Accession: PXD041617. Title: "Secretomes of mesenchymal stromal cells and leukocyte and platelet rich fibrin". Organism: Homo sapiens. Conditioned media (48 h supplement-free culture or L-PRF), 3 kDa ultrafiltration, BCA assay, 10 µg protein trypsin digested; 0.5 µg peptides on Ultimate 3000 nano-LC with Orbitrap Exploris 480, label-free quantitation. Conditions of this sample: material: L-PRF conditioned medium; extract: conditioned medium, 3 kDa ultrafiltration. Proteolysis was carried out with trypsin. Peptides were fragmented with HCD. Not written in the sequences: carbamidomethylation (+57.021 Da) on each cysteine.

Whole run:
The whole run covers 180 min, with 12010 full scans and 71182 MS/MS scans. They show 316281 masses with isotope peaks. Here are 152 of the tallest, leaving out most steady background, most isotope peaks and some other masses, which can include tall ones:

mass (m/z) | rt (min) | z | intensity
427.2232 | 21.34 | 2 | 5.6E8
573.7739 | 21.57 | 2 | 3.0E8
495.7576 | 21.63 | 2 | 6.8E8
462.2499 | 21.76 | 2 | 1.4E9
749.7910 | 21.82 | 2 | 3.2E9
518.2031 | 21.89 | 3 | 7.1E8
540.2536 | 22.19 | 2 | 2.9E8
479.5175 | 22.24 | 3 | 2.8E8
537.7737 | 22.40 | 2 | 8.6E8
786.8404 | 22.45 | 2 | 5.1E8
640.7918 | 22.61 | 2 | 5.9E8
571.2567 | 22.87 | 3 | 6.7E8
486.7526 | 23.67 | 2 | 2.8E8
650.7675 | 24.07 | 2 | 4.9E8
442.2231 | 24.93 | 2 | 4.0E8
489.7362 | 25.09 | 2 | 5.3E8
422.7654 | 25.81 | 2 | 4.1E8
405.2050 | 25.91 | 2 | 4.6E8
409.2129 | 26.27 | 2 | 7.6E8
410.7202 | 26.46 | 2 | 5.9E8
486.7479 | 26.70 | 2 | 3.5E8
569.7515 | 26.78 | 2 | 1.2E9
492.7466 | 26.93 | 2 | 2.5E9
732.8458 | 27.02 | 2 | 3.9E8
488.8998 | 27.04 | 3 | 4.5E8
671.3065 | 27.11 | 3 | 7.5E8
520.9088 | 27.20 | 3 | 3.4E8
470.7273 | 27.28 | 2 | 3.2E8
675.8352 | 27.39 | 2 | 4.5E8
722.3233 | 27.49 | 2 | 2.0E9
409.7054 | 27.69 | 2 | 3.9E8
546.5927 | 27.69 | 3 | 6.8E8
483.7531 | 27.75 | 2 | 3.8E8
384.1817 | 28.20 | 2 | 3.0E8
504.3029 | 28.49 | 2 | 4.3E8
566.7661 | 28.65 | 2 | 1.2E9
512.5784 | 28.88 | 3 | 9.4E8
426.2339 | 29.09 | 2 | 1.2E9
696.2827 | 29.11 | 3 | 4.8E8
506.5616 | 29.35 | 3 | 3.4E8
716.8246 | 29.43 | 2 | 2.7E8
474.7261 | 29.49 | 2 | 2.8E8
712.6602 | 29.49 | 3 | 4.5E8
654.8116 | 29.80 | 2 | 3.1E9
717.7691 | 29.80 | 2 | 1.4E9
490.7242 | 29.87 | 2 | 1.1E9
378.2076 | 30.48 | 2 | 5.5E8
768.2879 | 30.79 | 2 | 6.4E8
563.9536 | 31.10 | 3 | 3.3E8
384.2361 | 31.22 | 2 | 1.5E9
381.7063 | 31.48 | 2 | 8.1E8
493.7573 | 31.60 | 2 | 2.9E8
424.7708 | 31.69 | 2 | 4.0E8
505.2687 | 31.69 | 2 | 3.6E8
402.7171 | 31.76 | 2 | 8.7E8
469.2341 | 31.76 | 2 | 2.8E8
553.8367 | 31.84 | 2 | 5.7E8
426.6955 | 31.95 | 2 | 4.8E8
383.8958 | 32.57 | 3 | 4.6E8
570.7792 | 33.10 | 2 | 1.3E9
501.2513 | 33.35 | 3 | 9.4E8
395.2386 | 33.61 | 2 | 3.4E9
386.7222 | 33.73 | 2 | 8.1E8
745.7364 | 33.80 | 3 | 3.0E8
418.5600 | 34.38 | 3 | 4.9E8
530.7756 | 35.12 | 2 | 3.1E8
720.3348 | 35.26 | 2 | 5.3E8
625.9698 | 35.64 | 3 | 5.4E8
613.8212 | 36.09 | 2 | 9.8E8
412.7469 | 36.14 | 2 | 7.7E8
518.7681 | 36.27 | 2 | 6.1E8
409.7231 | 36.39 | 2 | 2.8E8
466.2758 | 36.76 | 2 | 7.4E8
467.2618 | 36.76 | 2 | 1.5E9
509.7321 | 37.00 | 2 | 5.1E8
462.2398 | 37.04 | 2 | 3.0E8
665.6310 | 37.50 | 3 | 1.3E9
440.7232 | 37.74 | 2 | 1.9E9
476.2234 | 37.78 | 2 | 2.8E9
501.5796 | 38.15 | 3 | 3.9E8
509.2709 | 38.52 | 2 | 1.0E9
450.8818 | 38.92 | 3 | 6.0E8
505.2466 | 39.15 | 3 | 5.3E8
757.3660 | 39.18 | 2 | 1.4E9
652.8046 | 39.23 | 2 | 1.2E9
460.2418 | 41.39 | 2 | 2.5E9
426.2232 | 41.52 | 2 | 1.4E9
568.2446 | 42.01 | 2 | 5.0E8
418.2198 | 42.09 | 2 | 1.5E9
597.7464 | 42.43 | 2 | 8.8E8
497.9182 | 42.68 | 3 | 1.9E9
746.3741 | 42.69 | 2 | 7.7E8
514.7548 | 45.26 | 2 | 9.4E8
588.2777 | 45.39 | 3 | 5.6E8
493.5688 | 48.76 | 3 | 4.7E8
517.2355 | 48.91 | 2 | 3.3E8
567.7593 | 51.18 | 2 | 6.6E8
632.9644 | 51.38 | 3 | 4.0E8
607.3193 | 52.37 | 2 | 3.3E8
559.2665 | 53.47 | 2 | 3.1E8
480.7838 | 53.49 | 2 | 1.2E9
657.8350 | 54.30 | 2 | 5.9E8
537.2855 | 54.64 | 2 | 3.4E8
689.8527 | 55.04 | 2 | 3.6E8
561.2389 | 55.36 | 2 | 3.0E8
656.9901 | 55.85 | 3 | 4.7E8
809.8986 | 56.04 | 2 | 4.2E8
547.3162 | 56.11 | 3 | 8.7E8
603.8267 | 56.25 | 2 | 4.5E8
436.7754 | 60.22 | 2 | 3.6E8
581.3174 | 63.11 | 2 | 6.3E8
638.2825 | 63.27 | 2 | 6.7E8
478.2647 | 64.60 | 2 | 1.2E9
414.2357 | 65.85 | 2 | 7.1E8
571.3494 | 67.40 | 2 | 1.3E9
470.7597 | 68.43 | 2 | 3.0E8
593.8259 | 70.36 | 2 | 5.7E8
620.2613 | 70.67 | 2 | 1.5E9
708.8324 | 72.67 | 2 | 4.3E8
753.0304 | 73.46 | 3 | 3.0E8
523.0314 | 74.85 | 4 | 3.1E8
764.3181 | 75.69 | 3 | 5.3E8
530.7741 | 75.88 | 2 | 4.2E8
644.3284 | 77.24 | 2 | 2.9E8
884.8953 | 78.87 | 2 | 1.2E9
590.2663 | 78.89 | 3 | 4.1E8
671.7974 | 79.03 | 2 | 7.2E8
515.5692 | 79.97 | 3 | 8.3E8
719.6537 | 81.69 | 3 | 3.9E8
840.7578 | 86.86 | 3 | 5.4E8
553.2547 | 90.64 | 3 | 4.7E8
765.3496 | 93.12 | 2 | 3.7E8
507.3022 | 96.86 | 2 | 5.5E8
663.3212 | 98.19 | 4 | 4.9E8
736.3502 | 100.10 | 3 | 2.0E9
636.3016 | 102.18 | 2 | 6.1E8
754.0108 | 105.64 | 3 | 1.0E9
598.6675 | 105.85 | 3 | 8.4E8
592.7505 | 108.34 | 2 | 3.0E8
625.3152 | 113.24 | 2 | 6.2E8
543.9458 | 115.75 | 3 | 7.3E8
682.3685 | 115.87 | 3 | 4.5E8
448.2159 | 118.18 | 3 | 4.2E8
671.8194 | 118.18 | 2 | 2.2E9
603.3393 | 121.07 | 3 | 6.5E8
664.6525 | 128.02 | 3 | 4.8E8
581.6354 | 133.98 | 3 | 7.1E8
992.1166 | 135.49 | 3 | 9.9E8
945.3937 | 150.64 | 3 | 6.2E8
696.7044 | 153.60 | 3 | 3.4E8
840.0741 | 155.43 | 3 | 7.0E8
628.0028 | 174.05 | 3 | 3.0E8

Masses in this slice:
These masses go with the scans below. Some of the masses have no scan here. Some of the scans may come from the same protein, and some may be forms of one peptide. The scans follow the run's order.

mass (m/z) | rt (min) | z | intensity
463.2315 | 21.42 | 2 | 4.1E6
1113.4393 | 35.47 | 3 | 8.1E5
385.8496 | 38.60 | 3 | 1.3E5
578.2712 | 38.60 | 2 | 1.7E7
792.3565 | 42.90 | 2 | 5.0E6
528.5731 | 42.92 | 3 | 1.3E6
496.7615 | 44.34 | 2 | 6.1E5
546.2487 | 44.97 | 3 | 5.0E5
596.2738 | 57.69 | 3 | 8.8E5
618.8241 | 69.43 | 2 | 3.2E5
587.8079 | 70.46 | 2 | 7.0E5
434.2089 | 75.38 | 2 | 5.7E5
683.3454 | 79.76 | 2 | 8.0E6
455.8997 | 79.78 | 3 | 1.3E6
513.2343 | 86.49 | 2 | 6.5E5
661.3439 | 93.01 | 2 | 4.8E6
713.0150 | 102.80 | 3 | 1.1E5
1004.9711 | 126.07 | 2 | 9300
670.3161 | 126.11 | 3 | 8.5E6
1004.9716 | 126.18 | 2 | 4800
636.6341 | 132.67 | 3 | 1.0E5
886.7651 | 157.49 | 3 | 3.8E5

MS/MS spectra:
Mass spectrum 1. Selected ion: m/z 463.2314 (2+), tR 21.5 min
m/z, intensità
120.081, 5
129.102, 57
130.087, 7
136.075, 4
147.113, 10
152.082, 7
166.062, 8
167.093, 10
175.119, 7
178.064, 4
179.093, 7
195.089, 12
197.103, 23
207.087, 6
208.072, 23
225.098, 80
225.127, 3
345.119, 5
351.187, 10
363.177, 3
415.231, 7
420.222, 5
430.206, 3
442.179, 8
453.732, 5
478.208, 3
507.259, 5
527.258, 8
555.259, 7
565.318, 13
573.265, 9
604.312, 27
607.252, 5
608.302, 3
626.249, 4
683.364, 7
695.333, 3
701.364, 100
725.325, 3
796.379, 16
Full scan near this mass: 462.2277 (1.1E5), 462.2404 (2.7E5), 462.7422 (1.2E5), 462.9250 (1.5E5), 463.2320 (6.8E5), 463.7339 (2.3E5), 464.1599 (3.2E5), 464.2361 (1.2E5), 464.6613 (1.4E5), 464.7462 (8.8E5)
Sequence: SHPPSCIK (near certain)
Source protein: Complement factor H (CFH, P08603)
Peak identities: y1 (147.113), y4 (507.259), y5 (604.312), y6 (701.364), y6^2+ (351.187), b2 (225.098), y1-H2O (129.102), y1-NH3 (130.087), b2-H2O (207.087), a2 (197.103), internal PPSCI (555.259)

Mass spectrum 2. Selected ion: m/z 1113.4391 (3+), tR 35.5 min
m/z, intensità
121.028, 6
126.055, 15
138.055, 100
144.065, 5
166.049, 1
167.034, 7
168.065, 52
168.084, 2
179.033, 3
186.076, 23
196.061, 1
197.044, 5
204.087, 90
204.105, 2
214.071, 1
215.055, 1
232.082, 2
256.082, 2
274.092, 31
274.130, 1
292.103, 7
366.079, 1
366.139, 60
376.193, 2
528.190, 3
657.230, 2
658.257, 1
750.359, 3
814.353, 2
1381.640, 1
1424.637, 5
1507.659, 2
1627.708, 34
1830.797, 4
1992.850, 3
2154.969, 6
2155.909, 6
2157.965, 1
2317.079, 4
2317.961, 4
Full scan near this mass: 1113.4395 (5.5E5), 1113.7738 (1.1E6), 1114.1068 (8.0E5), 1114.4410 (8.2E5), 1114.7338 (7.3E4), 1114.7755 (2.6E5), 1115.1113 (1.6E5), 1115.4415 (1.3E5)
Sequence: none found

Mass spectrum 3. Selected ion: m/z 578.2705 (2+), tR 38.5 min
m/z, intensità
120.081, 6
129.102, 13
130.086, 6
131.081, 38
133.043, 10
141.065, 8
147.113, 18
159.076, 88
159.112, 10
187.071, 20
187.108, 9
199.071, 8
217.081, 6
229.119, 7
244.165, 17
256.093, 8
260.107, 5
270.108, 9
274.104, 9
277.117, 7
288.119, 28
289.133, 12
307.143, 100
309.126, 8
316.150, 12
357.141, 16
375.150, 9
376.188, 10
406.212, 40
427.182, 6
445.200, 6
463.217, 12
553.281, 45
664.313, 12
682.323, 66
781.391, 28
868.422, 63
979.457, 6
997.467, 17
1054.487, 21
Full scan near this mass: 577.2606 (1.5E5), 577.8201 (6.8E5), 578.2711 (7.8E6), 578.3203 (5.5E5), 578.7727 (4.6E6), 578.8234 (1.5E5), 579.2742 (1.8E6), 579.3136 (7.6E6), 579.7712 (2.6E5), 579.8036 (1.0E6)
Sequence: TGESVEFVCK (near certain)
Source protein: Complement factor H (CFH, P08603)
Peak identities: y1 (147.113), y2 (307.143), y3 (406.212), y4 (553.281), y5 (682.323), y6 (781.391), y7 (868.422), y8 (997.467), y9 (1054.487), b2 (159.076), b3 (288.119), b4 (375.150), y1-H2O (129.102), y1-NH3 (130.086), y2-H2O (289.133), y5-H2O (664.313), y8-H2O (979.457), b2-H2O (141.065), b3-H2O (270.108), b4-H2O (357.141), a2 (131.081), internal SV-CO (159.112), internal GE (187.071), internal SV (187.108), internal ES-H2O (199.071), internal ES (217.081), internal VE (229.119), internal GES-H2O (256.093), internal VC (260.107), internal GES (274.104), internal EF (277.117), internal ESV (316.150), internal VEF (376.188), internal SVEF (463.217), imm(F) (120.081), imm(C(cam)) (133.043)

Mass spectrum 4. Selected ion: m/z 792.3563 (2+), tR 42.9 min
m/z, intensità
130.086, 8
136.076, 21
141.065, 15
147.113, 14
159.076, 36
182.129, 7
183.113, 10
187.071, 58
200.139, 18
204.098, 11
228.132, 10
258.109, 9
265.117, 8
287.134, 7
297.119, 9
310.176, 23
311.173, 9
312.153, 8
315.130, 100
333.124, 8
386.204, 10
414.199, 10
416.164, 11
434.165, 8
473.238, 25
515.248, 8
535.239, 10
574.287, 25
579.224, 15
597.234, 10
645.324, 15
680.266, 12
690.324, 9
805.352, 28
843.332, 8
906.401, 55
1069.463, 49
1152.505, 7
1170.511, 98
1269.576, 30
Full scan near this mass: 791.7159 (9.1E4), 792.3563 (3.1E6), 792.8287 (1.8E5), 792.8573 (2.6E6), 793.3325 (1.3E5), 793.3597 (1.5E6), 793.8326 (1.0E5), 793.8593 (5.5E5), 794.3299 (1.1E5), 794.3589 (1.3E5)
Sequence: GEQVTYTCATYYK (near certain)
Source protein: Complement factor H (CFH, P08603)
Peak identities: y1 (147.113), y2 (310.176), y3 (473.238), y4 (574.287), y5 (645.324), y6 (805.352), y7 (906.401), y8 (1069.463), y8^2+ (535.239), y9 (1170.511), y10 (1269.576), b2 (187.071), b3 (315.130), b4 (414.199), b5 (515.248), y1-NH3 (130.086), y9-H2O (1152.505), y11-H2O^2+ (690.324), b3-H2O (297.119), a2 (159.076), a3 (287.134), a4 (386.204), internal QV-CO (200.139), internal QV (228.132), internal EQ (258.109), internal TY (265.117), internal TCA (333.124), imm(Y) (136.076)

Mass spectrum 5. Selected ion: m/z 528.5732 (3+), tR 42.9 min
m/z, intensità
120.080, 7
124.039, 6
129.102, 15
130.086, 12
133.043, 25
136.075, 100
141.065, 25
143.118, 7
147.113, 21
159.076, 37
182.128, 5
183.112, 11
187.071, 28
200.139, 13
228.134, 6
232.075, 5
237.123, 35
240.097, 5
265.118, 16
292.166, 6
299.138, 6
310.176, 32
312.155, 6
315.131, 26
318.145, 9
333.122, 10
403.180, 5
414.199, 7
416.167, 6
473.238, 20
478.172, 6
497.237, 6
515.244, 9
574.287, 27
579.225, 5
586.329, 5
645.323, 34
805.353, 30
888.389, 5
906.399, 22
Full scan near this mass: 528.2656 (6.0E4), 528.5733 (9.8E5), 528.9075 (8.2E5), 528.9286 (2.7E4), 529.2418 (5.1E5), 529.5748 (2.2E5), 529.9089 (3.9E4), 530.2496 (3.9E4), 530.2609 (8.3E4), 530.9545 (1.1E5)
Same neutral mass as scan 4, at another charge and at about the same time. Recurring here: that scan's b5, y1, y2, y3, y4, y5, y6 and y7.
Sequence: GEQVTYTCATYYK (near certain)
Source protein: Complement factor H (CFH, P08603)
Peak identities: y1 (147.113), y2 (310.176), y3 (473.238), y3^2+ (237.123), y4 (574.287), y5 (645.323), y6 (805.353), y6^2+ (403.180), y7 (906.399), b2 (187.071), b3 (315.131), b4 (414.199), b5 (515.244), y1-H2O (129.102), y1-NH3 (130.086), y2-H2O (292.166), y7-H2O (888.389), b5-H2O (497.237), a2 (159.076), internal QV-CO (200.139), internal QV (228.134), internal CA (232.075), internal TY (265.118), internal TCA (333.122), imm(C(cam)) (133.043), imm(Y) (136.075)

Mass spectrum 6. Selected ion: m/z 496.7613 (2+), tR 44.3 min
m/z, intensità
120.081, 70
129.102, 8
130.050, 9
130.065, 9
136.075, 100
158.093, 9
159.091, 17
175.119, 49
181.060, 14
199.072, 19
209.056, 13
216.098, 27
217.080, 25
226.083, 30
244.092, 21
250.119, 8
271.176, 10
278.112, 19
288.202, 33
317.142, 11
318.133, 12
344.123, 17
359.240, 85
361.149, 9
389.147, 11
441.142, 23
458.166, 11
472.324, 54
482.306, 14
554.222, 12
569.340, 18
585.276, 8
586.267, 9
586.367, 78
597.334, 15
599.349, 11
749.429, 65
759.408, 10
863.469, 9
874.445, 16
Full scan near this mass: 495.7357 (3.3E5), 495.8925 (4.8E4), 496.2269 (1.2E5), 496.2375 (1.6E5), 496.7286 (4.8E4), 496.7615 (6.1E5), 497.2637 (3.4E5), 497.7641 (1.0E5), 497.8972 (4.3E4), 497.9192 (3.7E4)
Sequence: ENYNIALR (near certain)
Source protein: Complement factor H (CFH, P08603) (or a close relative)
Peak identities: y1 (175.119), y2 (288.202), y3 (359.240), y4 (472.324), y5 (586.367), y6 (749.429), y7 (863.469), b2 (244.092), y1-NH3 (158.093), y2-NH3 (271.176), y5-NH3 (569.340), b2-H2O (226.083), b3-H2O (389.147), a2 (216.098), internal NY-CO (250.119), internal NY (278.112), imm(Y) (136.075)

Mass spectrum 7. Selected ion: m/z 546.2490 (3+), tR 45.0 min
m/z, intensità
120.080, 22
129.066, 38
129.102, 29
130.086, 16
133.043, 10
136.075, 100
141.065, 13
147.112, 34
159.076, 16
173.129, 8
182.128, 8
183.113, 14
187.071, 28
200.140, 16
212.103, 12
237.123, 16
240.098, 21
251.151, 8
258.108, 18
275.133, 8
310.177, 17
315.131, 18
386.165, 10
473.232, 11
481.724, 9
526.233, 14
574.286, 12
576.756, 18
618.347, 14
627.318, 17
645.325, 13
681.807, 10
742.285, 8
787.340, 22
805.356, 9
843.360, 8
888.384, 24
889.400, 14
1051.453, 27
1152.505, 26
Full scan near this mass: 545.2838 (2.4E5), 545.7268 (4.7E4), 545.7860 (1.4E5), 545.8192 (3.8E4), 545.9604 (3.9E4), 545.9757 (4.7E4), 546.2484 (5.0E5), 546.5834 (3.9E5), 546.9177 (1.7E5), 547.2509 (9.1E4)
Sequence: no reliable match

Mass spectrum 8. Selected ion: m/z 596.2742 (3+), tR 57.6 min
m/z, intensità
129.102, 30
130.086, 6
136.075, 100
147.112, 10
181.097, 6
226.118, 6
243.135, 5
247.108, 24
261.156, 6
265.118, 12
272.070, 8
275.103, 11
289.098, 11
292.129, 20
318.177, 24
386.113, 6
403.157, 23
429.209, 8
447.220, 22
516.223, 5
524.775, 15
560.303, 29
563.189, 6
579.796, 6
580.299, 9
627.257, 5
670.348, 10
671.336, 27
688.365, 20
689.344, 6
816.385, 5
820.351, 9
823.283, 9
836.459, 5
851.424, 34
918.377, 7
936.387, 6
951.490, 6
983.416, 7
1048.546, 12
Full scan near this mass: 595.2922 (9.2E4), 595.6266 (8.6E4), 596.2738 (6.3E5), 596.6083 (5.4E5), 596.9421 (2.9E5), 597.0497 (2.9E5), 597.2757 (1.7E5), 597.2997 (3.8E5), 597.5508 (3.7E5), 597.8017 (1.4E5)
Sequence: EYQCQNLYQLEGNK (near certain)
Source protein: Complement factor H (CFH, P08603) (or a close relative)
Peak identities: y1 (147.112), y2 (261.156), y3 (318.177), y4 (447.220), y5 (560.303), y6 (688.365), y7 (851.424), b7 (936.387), y1-H2O (129.102), y1-NH3 (130.086), y4-H2O (429.209), y6-H2O (670.348), y6-NH3 (671.336), b2-H2O (275.103), b3-H2O (403.157), b4-H2O (563.189), b7-H2O (918.377), a2 (265.118), internal LE (243.135), internal QC (289.098), internal YQ (292.129), internal CQNL (516.223), imm(Y) (136.075)

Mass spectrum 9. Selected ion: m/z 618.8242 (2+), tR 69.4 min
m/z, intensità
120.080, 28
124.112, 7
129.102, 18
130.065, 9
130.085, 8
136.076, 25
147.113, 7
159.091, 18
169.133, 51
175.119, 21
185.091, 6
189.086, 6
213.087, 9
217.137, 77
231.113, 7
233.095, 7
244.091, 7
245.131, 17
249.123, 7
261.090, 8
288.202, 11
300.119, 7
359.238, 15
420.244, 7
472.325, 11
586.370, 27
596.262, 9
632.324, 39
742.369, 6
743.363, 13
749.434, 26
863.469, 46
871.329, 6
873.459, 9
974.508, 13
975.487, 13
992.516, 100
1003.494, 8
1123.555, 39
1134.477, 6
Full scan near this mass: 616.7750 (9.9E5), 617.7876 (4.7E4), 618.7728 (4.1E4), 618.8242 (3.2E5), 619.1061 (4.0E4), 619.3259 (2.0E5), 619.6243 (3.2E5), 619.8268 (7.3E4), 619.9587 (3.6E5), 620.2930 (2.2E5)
Compared with scan 6, this peptide measures about 244.13 Da heavier. The peaks in common include scan 6's y1, y2, y3, y4, y5, y6 and y7.
Sequence: IMENYNIALR (near certain)
Source protein: Complement factor H (CFH, P08603) (or a close relative)
Peak identities: y1 (175.119), y2 (288.202), y3 (359.238), y4 (472.325), y5 (586.370), y6 (749.434), y7 (863.469), y8 (992.516), y9 (1123.555), b2 (245.131), y8-H2O (974.508), y8-NH3 (975.487), a2 (217.137), internal ME-CO (233.095), internal EN (244.091), internal ME (261.090), imm(Y) (136.076)

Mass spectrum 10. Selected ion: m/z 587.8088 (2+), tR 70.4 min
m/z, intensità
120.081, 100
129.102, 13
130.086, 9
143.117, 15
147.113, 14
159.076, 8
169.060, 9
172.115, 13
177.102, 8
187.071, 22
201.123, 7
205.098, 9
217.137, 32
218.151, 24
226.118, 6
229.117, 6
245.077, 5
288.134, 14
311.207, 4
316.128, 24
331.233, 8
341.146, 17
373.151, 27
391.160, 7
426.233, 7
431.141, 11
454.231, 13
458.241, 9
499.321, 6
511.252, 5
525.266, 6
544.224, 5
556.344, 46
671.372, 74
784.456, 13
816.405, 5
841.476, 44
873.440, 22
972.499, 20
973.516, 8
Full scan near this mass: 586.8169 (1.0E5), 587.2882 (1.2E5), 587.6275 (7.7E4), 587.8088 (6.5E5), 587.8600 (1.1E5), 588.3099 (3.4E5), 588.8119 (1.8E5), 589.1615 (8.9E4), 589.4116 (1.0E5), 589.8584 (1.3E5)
Sequence: EGFGIDGPAIAK (near certain)
Source protein: Complement factor H (CFH, P08603)
Peak identities: y1 (147.113), y2 (218.151), y3 (331.233), y5 (499.321), y6 (556.344), y7 (671.372), y8 (784.456), y9 (841.476), b2 (187.071), b4 (391.160), y1-H2O (129.102), y1-NH3 (130.086), y2-NH3 (201.123), b2-H2O (169.060), b3-H2O (316.128), b4-H2O (373.151), a2 (159.076), internal GF-CO (177.102), internal GF (205.098), internal GPA (226.118), internal ID (229.117), internal DGPA (341.146), imm(F) (120.081)

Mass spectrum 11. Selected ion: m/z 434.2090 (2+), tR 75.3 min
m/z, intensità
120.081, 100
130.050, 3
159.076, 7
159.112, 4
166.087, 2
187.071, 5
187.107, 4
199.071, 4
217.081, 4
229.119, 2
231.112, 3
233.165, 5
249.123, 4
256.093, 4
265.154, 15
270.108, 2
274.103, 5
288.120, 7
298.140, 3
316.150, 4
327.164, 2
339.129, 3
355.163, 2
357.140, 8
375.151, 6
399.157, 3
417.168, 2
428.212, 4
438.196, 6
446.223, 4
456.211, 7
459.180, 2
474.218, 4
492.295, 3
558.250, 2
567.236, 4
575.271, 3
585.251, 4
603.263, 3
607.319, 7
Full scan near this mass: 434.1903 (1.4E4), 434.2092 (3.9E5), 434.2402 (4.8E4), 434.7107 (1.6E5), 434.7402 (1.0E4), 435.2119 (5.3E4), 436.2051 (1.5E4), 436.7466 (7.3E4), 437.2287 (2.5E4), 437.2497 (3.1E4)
Relative to scan 3, this peptide measures about 288.12 Da lighter. Shared peaks include that scan's b2, b3 and b4. Shifted by that mass: that scan's y4 to 265.154 (y2 here).
Sequence: TGESVEFV (near certain)
Source protein: Complement factor H (CFH, P08603)
Peak identities: y2 (265.154), b2 (159.076), b3 (288.120), b4 (375.151), b5 (474.218), b6 (603.263), b3-H2O (270.108), b4-H2O (357.140), b5-H2O (456.211), b6-H2O (585.251), a5 (446.223), a6 (575.271), internal SV-CO (159.112), internal GE (187.071), internal SV (187.107), internal ES-H2O (199.071), internal ES (217.081), internal VE (229.119), internal GES-H2O (256.093), internal GES (274.103), internal ESV-H2O (298.140), internal ESV (316.150), imm(F) (120.081)

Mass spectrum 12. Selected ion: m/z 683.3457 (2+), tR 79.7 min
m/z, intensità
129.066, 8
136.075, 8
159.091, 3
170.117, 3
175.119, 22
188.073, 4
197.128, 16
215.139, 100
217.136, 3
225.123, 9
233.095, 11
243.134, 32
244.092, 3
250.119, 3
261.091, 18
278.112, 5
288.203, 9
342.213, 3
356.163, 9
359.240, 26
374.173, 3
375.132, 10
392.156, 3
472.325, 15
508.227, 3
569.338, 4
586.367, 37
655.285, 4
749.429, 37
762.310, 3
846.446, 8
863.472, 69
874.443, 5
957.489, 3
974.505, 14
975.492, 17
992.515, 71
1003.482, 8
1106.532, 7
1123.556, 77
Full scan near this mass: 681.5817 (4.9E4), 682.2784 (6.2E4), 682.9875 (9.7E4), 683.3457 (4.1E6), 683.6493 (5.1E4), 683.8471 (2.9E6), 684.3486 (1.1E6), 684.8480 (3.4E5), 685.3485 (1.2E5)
Against scan 9, the neutral mass is about 129.04 Da heavier. Shared peaks include that scan's y2, y3, y4, y5, y6, y7, y8 and y9. Moved by the same mass: scan 9's b2 to 374.173 (b3 here).
Sequence: EIMENYNIALR (near certain)
Source protein: Complement factor H (CFH, P08603) (or a close relative)
Peak identities: y1 (175.119), y2 (288.203), y3 (359.240), y4 (472.325), y5 (586.367), y6 (749.429), y7 (863.472), y8 (992.515), y9 (1123.556), b2 (243.134), b3 (374.173), y3-NH3 (342.213), y5-NH3 (569.338), y7-NH3 (846.446), y8-H2O (974.505), y8-NH3 (975.492), y9-NH3 (1106.532), b2-H2O (225.123), b3-H2O (356.163), b6-H2O (762.310), a2 (215.139), internal ME-CO (233.095), internal EN (244.092), internal NY-CO (250.119), internal ME (261.091), internal NY (278.112), internal MEN (375.132), internal NYN (392.156), imm(Y) (136.075)

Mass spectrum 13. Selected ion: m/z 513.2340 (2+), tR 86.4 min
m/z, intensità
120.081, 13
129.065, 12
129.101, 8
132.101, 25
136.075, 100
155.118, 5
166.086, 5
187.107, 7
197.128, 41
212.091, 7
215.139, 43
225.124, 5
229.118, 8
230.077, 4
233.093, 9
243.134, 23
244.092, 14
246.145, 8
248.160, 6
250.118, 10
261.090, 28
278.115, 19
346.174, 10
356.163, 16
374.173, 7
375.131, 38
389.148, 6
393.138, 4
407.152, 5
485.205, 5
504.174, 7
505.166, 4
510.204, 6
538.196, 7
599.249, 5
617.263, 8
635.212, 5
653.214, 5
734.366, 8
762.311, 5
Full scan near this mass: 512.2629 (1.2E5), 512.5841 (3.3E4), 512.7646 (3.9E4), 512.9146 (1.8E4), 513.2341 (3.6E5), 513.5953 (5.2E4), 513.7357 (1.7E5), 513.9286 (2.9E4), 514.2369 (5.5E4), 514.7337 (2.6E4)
Against scan 12, the neutral mass is about 340.22 Da lighter. Recurring here: that scan's b2 and b3. Moved by the same mass: scan 12's y4 to 132.101 (y1 here), y5 to 246.145 (y2 here).
Sequence: EIMENYNI (near certain)
Source protein: Complement factor H (CFH, P08603) (or a close relative)
Peak identities: y1 (132.101), y2 (246.145), b2 (243.134), b3 (374.173), b5 (617.263), y2-NH3 (229.118), b2-H2O (225.124), b3-H2O (356.163), b4-H2O (485.205), b5-H2O (599.249), b6-H2O (762.311), a2 (215.139), a3 (346.174), internal EN (244.092), internal NY-CO (250.118), internal ME (261.090), internal NY (278.115), internal MEN (375.131), internal MENY (538.196), imm(Y) (136.075)

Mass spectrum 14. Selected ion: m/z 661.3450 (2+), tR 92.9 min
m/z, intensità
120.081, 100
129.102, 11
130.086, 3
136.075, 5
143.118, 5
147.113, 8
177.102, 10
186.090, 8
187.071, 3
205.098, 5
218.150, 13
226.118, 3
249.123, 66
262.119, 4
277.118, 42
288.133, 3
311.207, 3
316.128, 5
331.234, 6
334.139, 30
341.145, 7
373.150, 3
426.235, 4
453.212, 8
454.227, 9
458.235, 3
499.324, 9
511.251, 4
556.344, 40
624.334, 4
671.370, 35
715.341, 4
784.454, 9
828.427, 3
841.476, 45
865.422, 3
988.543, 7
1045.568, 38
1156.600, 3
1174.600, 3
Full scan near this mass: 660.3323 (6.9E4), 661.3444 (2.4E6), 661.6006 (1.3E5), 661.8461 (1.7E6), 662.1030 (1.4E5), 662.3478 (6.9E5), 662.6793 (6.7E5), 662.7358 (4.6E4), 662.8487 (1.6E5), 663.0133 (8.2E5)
Relative to scan 10, the neutral mass is about 147.07 Da heavier. The peaks in common include scan 10's y1, y2, y3, y5, y6, y7, y8 and y9. Moved by the same mass: scan 10's b2 to 334.139 (b3 here).
Sequence: FEGFGIDGPAIAK (near certain)
Source protein: Complement factor H (CFH, P08603)
Peak identities: y1 (147.113), y2 (218.150), y3 (331.234), y5 (499.324), y6 (556.344), y7 (671.370), y8 (784.454), y9 (841.476), y10 (988.543), y11 (1045.568), y12 (1174.600), b2 (277.118), b3 (334.139), y1-H2O (129.102), y1-NH3 (130.086), y12-H2O (1156.600), b3-H2O (316.128), a2 (249.123), internal GF-CO (177.102), internal EG (187.071), internal GF (205.098), internal GPA (226.118), internal GFG (262.119), internal DGPA (341.145), imm(F) (120.081)

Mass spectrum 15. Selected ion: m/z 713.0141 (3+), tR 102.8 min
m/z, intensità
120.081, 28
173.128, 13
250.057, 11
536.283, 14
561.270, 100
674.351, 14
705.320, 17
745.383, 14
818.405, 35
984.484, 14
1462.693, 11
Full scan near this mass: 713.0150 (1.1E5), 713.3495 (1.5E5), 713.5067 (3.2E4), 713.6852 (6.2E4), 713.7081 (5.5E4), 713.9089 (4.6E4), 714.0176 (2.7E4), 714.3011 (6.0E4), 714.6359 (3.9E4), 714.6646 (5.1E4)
Sequence: KTDCLSLPSFENAIPMGEK (very likely)
Source protein: Complement factor H (CFH, P08603)
Peak identities: y5 (561.270), y6 (674.351), y7 (745.383), b6 (705.320), b7 (818.405), b9-H2O (984.484), imm(F) (120.081)

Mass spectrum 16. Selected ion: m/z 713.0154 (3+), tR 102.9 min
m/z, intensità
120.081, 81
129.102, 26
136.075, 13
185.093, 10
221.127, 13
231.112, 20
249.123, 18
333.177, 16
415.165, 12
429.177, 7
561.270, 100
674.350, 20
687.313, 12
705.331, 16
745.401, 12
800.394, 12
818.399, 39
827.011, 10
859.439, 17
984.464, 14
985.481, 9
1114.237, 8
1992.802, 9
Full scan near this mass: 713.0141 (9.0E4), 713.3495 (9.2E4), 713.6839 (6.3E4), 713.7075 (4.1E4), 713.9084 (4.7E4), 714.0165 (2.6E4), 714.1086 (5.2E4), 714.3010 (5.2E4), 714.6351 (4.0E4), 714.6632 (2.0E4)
The same precursor as scan 15 and at about the same time. The peaks in common include that scan's b6, b7, y5 and y6.
Sequence: KTDCLSLPSFENAIPMGEK (very likely)
Source protein: Complement factor H (CFH, P08603)
Peak identities: y3 (333.177), y5 (561.270), y6 (674.350), y7 (745.401), y8 (859.439), b6 (705.331), b7 (818.399), y1-H2O (129.102), b6-H2O (687.313), b7-H2O (800.394), b9-H2O (984.464), b9-NH3 (985.481), internal PS (185.093), internal PMGE (415.165), imm(F) (120.081)

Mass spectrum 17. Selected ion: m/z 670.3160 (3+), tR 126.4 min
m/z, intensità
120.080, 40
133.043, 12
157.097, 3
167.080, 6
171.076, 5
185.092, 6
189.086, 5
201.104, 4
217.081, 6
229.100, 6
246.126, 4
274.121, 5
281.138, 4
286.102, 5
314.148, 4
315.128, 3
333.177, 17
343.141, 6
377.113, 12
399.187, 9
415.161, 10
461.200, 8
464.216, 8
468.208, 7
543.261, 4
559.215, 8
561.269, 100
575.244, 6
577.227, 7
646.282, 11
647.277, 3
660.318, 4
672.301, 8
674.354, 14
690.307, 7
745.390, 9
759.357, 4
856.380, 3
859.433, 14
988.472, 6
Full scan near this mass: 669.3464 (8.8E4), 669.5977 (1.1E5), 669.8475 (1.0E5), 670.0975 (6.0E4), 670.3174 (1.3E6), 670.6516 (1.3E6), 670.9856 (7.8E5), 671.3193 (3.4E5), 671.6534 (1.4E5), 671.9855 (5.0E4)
Against scan 15, this peptide measures about 128.09 Da lighter. Shared peaks include scan 15's y5, y6 and y7. Moved by the same mass: that scan's b6 to 577.227 (b5 here), b7 to 690.307 (b6 here).
Sequence: TDCLSLPSFENAIPMGEK (near certain)
Source protein: Complement factor H (CFH, P08603)
Peak identities: y3 (333.177), y4 (464.216), y5 (561.269), y5^2+ (281.138), y6 (674.354), y7 (745.390), y8 (859.433), y9 (988.472), y12^2+ (660.318), b2 (217.081), b3 (377.113), b5 (577.227), b6 (690.307), y5-H2O (543.261), b5-H2O (559.215), b6-H2O (672.301), b8-H2O (856.380), a2 (189.086), internal PS-CO (157.097), internal PS-H2O (167.080), internal PS (185.092), internal PM-CO (201.104), internal PM (229.100), internal CL-CO (246.126), internal CL (274.121), internal ENA (315.128), internal PSFE (461.200), internal PSFEN (575.244), internal PSFENA (646.282), imm(F) (120.080), imm(C(cam)) (133.043)

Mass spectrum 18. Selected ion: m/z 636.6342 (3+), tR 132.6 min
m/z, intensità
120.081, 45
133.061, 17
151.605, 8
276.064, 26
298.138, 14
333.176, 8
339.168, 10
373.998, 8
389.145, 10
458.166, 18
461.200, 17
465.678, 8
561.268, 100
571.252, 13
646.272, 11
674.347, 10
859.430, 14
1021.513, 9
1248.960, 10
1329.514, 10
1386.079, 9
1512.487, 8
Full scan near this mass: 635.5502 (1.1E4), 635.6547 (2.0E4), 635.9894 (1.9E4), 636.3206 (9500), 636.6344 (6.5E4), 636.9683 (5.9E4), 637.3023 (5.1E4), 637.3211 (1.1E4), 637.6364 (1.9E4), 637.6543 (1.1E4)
Compared with scan 17, this peptide measures about 101.05 Da lighter. Recurring here: scan 17's y3, y5, y6 and y8. Moved by the same mass: scan 17's b3 to 276.064 (b2 here).
Sequence: DCLSLPSFENAIPMGEK (very likely)
Source protein: Complement factor H (CFH, P08603)
Peak identities: y3 (333.176), y5 (561.268), y6 (674.347), y8 (859.430), b2 (276.064), b3 (389.145), b4-H2O (458.166), b5-H2O (571.252), internal PSFE (461.200), imm(F) (120.081)

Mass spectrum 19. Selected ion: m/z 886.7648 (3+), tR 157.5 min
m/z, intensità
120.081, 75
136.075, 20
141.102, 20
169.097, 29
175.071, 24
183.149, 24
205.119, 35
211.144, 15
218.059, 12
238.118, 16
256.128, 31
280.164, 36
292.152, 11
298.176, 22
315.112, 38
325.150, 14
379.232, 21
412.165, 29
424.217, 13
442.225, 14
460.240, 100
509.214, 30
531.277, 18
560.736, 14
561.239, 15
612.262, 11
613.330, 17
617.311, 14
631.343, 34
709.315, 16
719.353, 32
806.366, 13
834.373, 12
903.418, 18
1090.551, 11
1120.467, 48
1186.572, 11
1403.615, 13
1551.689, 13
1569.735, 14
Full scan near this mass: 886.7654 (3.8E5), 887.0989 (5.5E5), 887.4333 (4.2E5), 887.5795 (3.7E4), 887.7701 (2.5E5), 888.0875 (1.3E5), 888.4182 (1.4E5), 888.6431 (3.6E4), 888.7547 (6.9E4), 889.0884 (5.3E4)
Sequence: CGPPPPIDNGDITSFPLSVYAPASSV (very likely)
Source protein: Complement factor H (CFH, P08603) (or a close relative)
Peak identities: y2 (205.119), y3 (292.152), y5 (460.240), y6 (531.277), b2 (218.059), b3 (315.112), b4 (412.165), b5 (509.214), b7 (719.353), b8 (834.373), b11 (1120.467), y5-H2O (442.225), b14-H2O (1403.615), b15-NH3 (1551.689), internal AP-CO (141.102), internal AP (169.097), internal SS (175.071), internal PI-CO (183.149), internal PI (211.144), internal PAS-H2O (238.118), internal PAS (256.128), internal PLS-H2O (280.164), internal PLS (298.176), internal PIDNGD (612.262), internal PLSVYA (631.343), imm(F) (120.081), imm(Y) (136.075)

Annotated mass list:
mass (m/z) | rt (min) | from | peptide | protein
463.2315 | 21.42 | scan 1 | SHPPSCIK | CFH
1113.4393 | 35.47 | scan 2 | unknown | -
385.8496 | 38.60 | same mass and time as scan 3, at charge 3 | TGESVEFVCK | CFH
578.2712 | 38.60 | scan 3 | TGESVEFVCK | CFH
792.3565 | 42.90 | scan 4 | GEQVTYTCATYYK | CFH
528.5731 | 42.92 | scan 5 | GEQVTYTCATYYK | CFH
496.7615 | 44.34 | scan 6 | ENYNIALR | CFH (or a close relative)
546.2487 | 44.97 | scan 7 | unknown | -
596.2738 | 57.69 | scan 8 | EYQCQNLYQLEGNK | CFH (or a close relative)
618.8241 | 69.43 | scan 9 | IMENYNIALR | CFH (or a close relative)
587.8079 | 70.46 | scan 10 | EGFGIDGPAIAK | CFH
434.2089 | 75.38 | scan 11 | TGESVEFV | CFH
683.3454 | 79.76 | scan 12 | EIMENYNIALR | CFH (or a close relative)
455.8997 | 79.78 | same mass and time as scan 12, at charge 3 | EIMENYNIALR | CFH (or a close relative)
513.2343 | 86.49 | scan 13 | EIMENYNI | CFH (or a close relative)
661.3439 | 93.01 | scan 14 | FEGFGIDGPAIAK | CFH
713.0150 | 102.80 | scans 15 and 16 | KTDCLSLPSFENAIPMGEK | CFH
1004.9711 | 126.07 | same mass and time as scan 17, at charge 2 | TDCLSLPSFENAIPMGEK | CFH
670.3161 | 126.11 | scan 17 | TDCLSLPSFENAIPMGEK | CFH
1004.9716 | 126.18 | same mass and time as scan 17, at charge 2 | TDCLSLPSFENAIPMGEK | CFH
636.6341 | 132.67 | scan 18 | DCLSLPSFENAIPMGEK | CFH
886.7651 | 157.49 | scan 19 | CGPPPPIDNGDITSFPLSVYAPASSV | CFH (or a close relative)

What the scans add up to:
- Scans 1, 3, 4, 5, 6, 8, 9, 10, 11, 12, 13, 14, 15, 16, 17, 18 and 19: 15 peptides of Complement factor H (CFH, P08603). These scans cover residues 960-972, 979-1004, 1011-1023, 1109-1148, 1172-1182 and 1193-1202 of its 1231 residues. 6 of the peptides could also come from a close relative.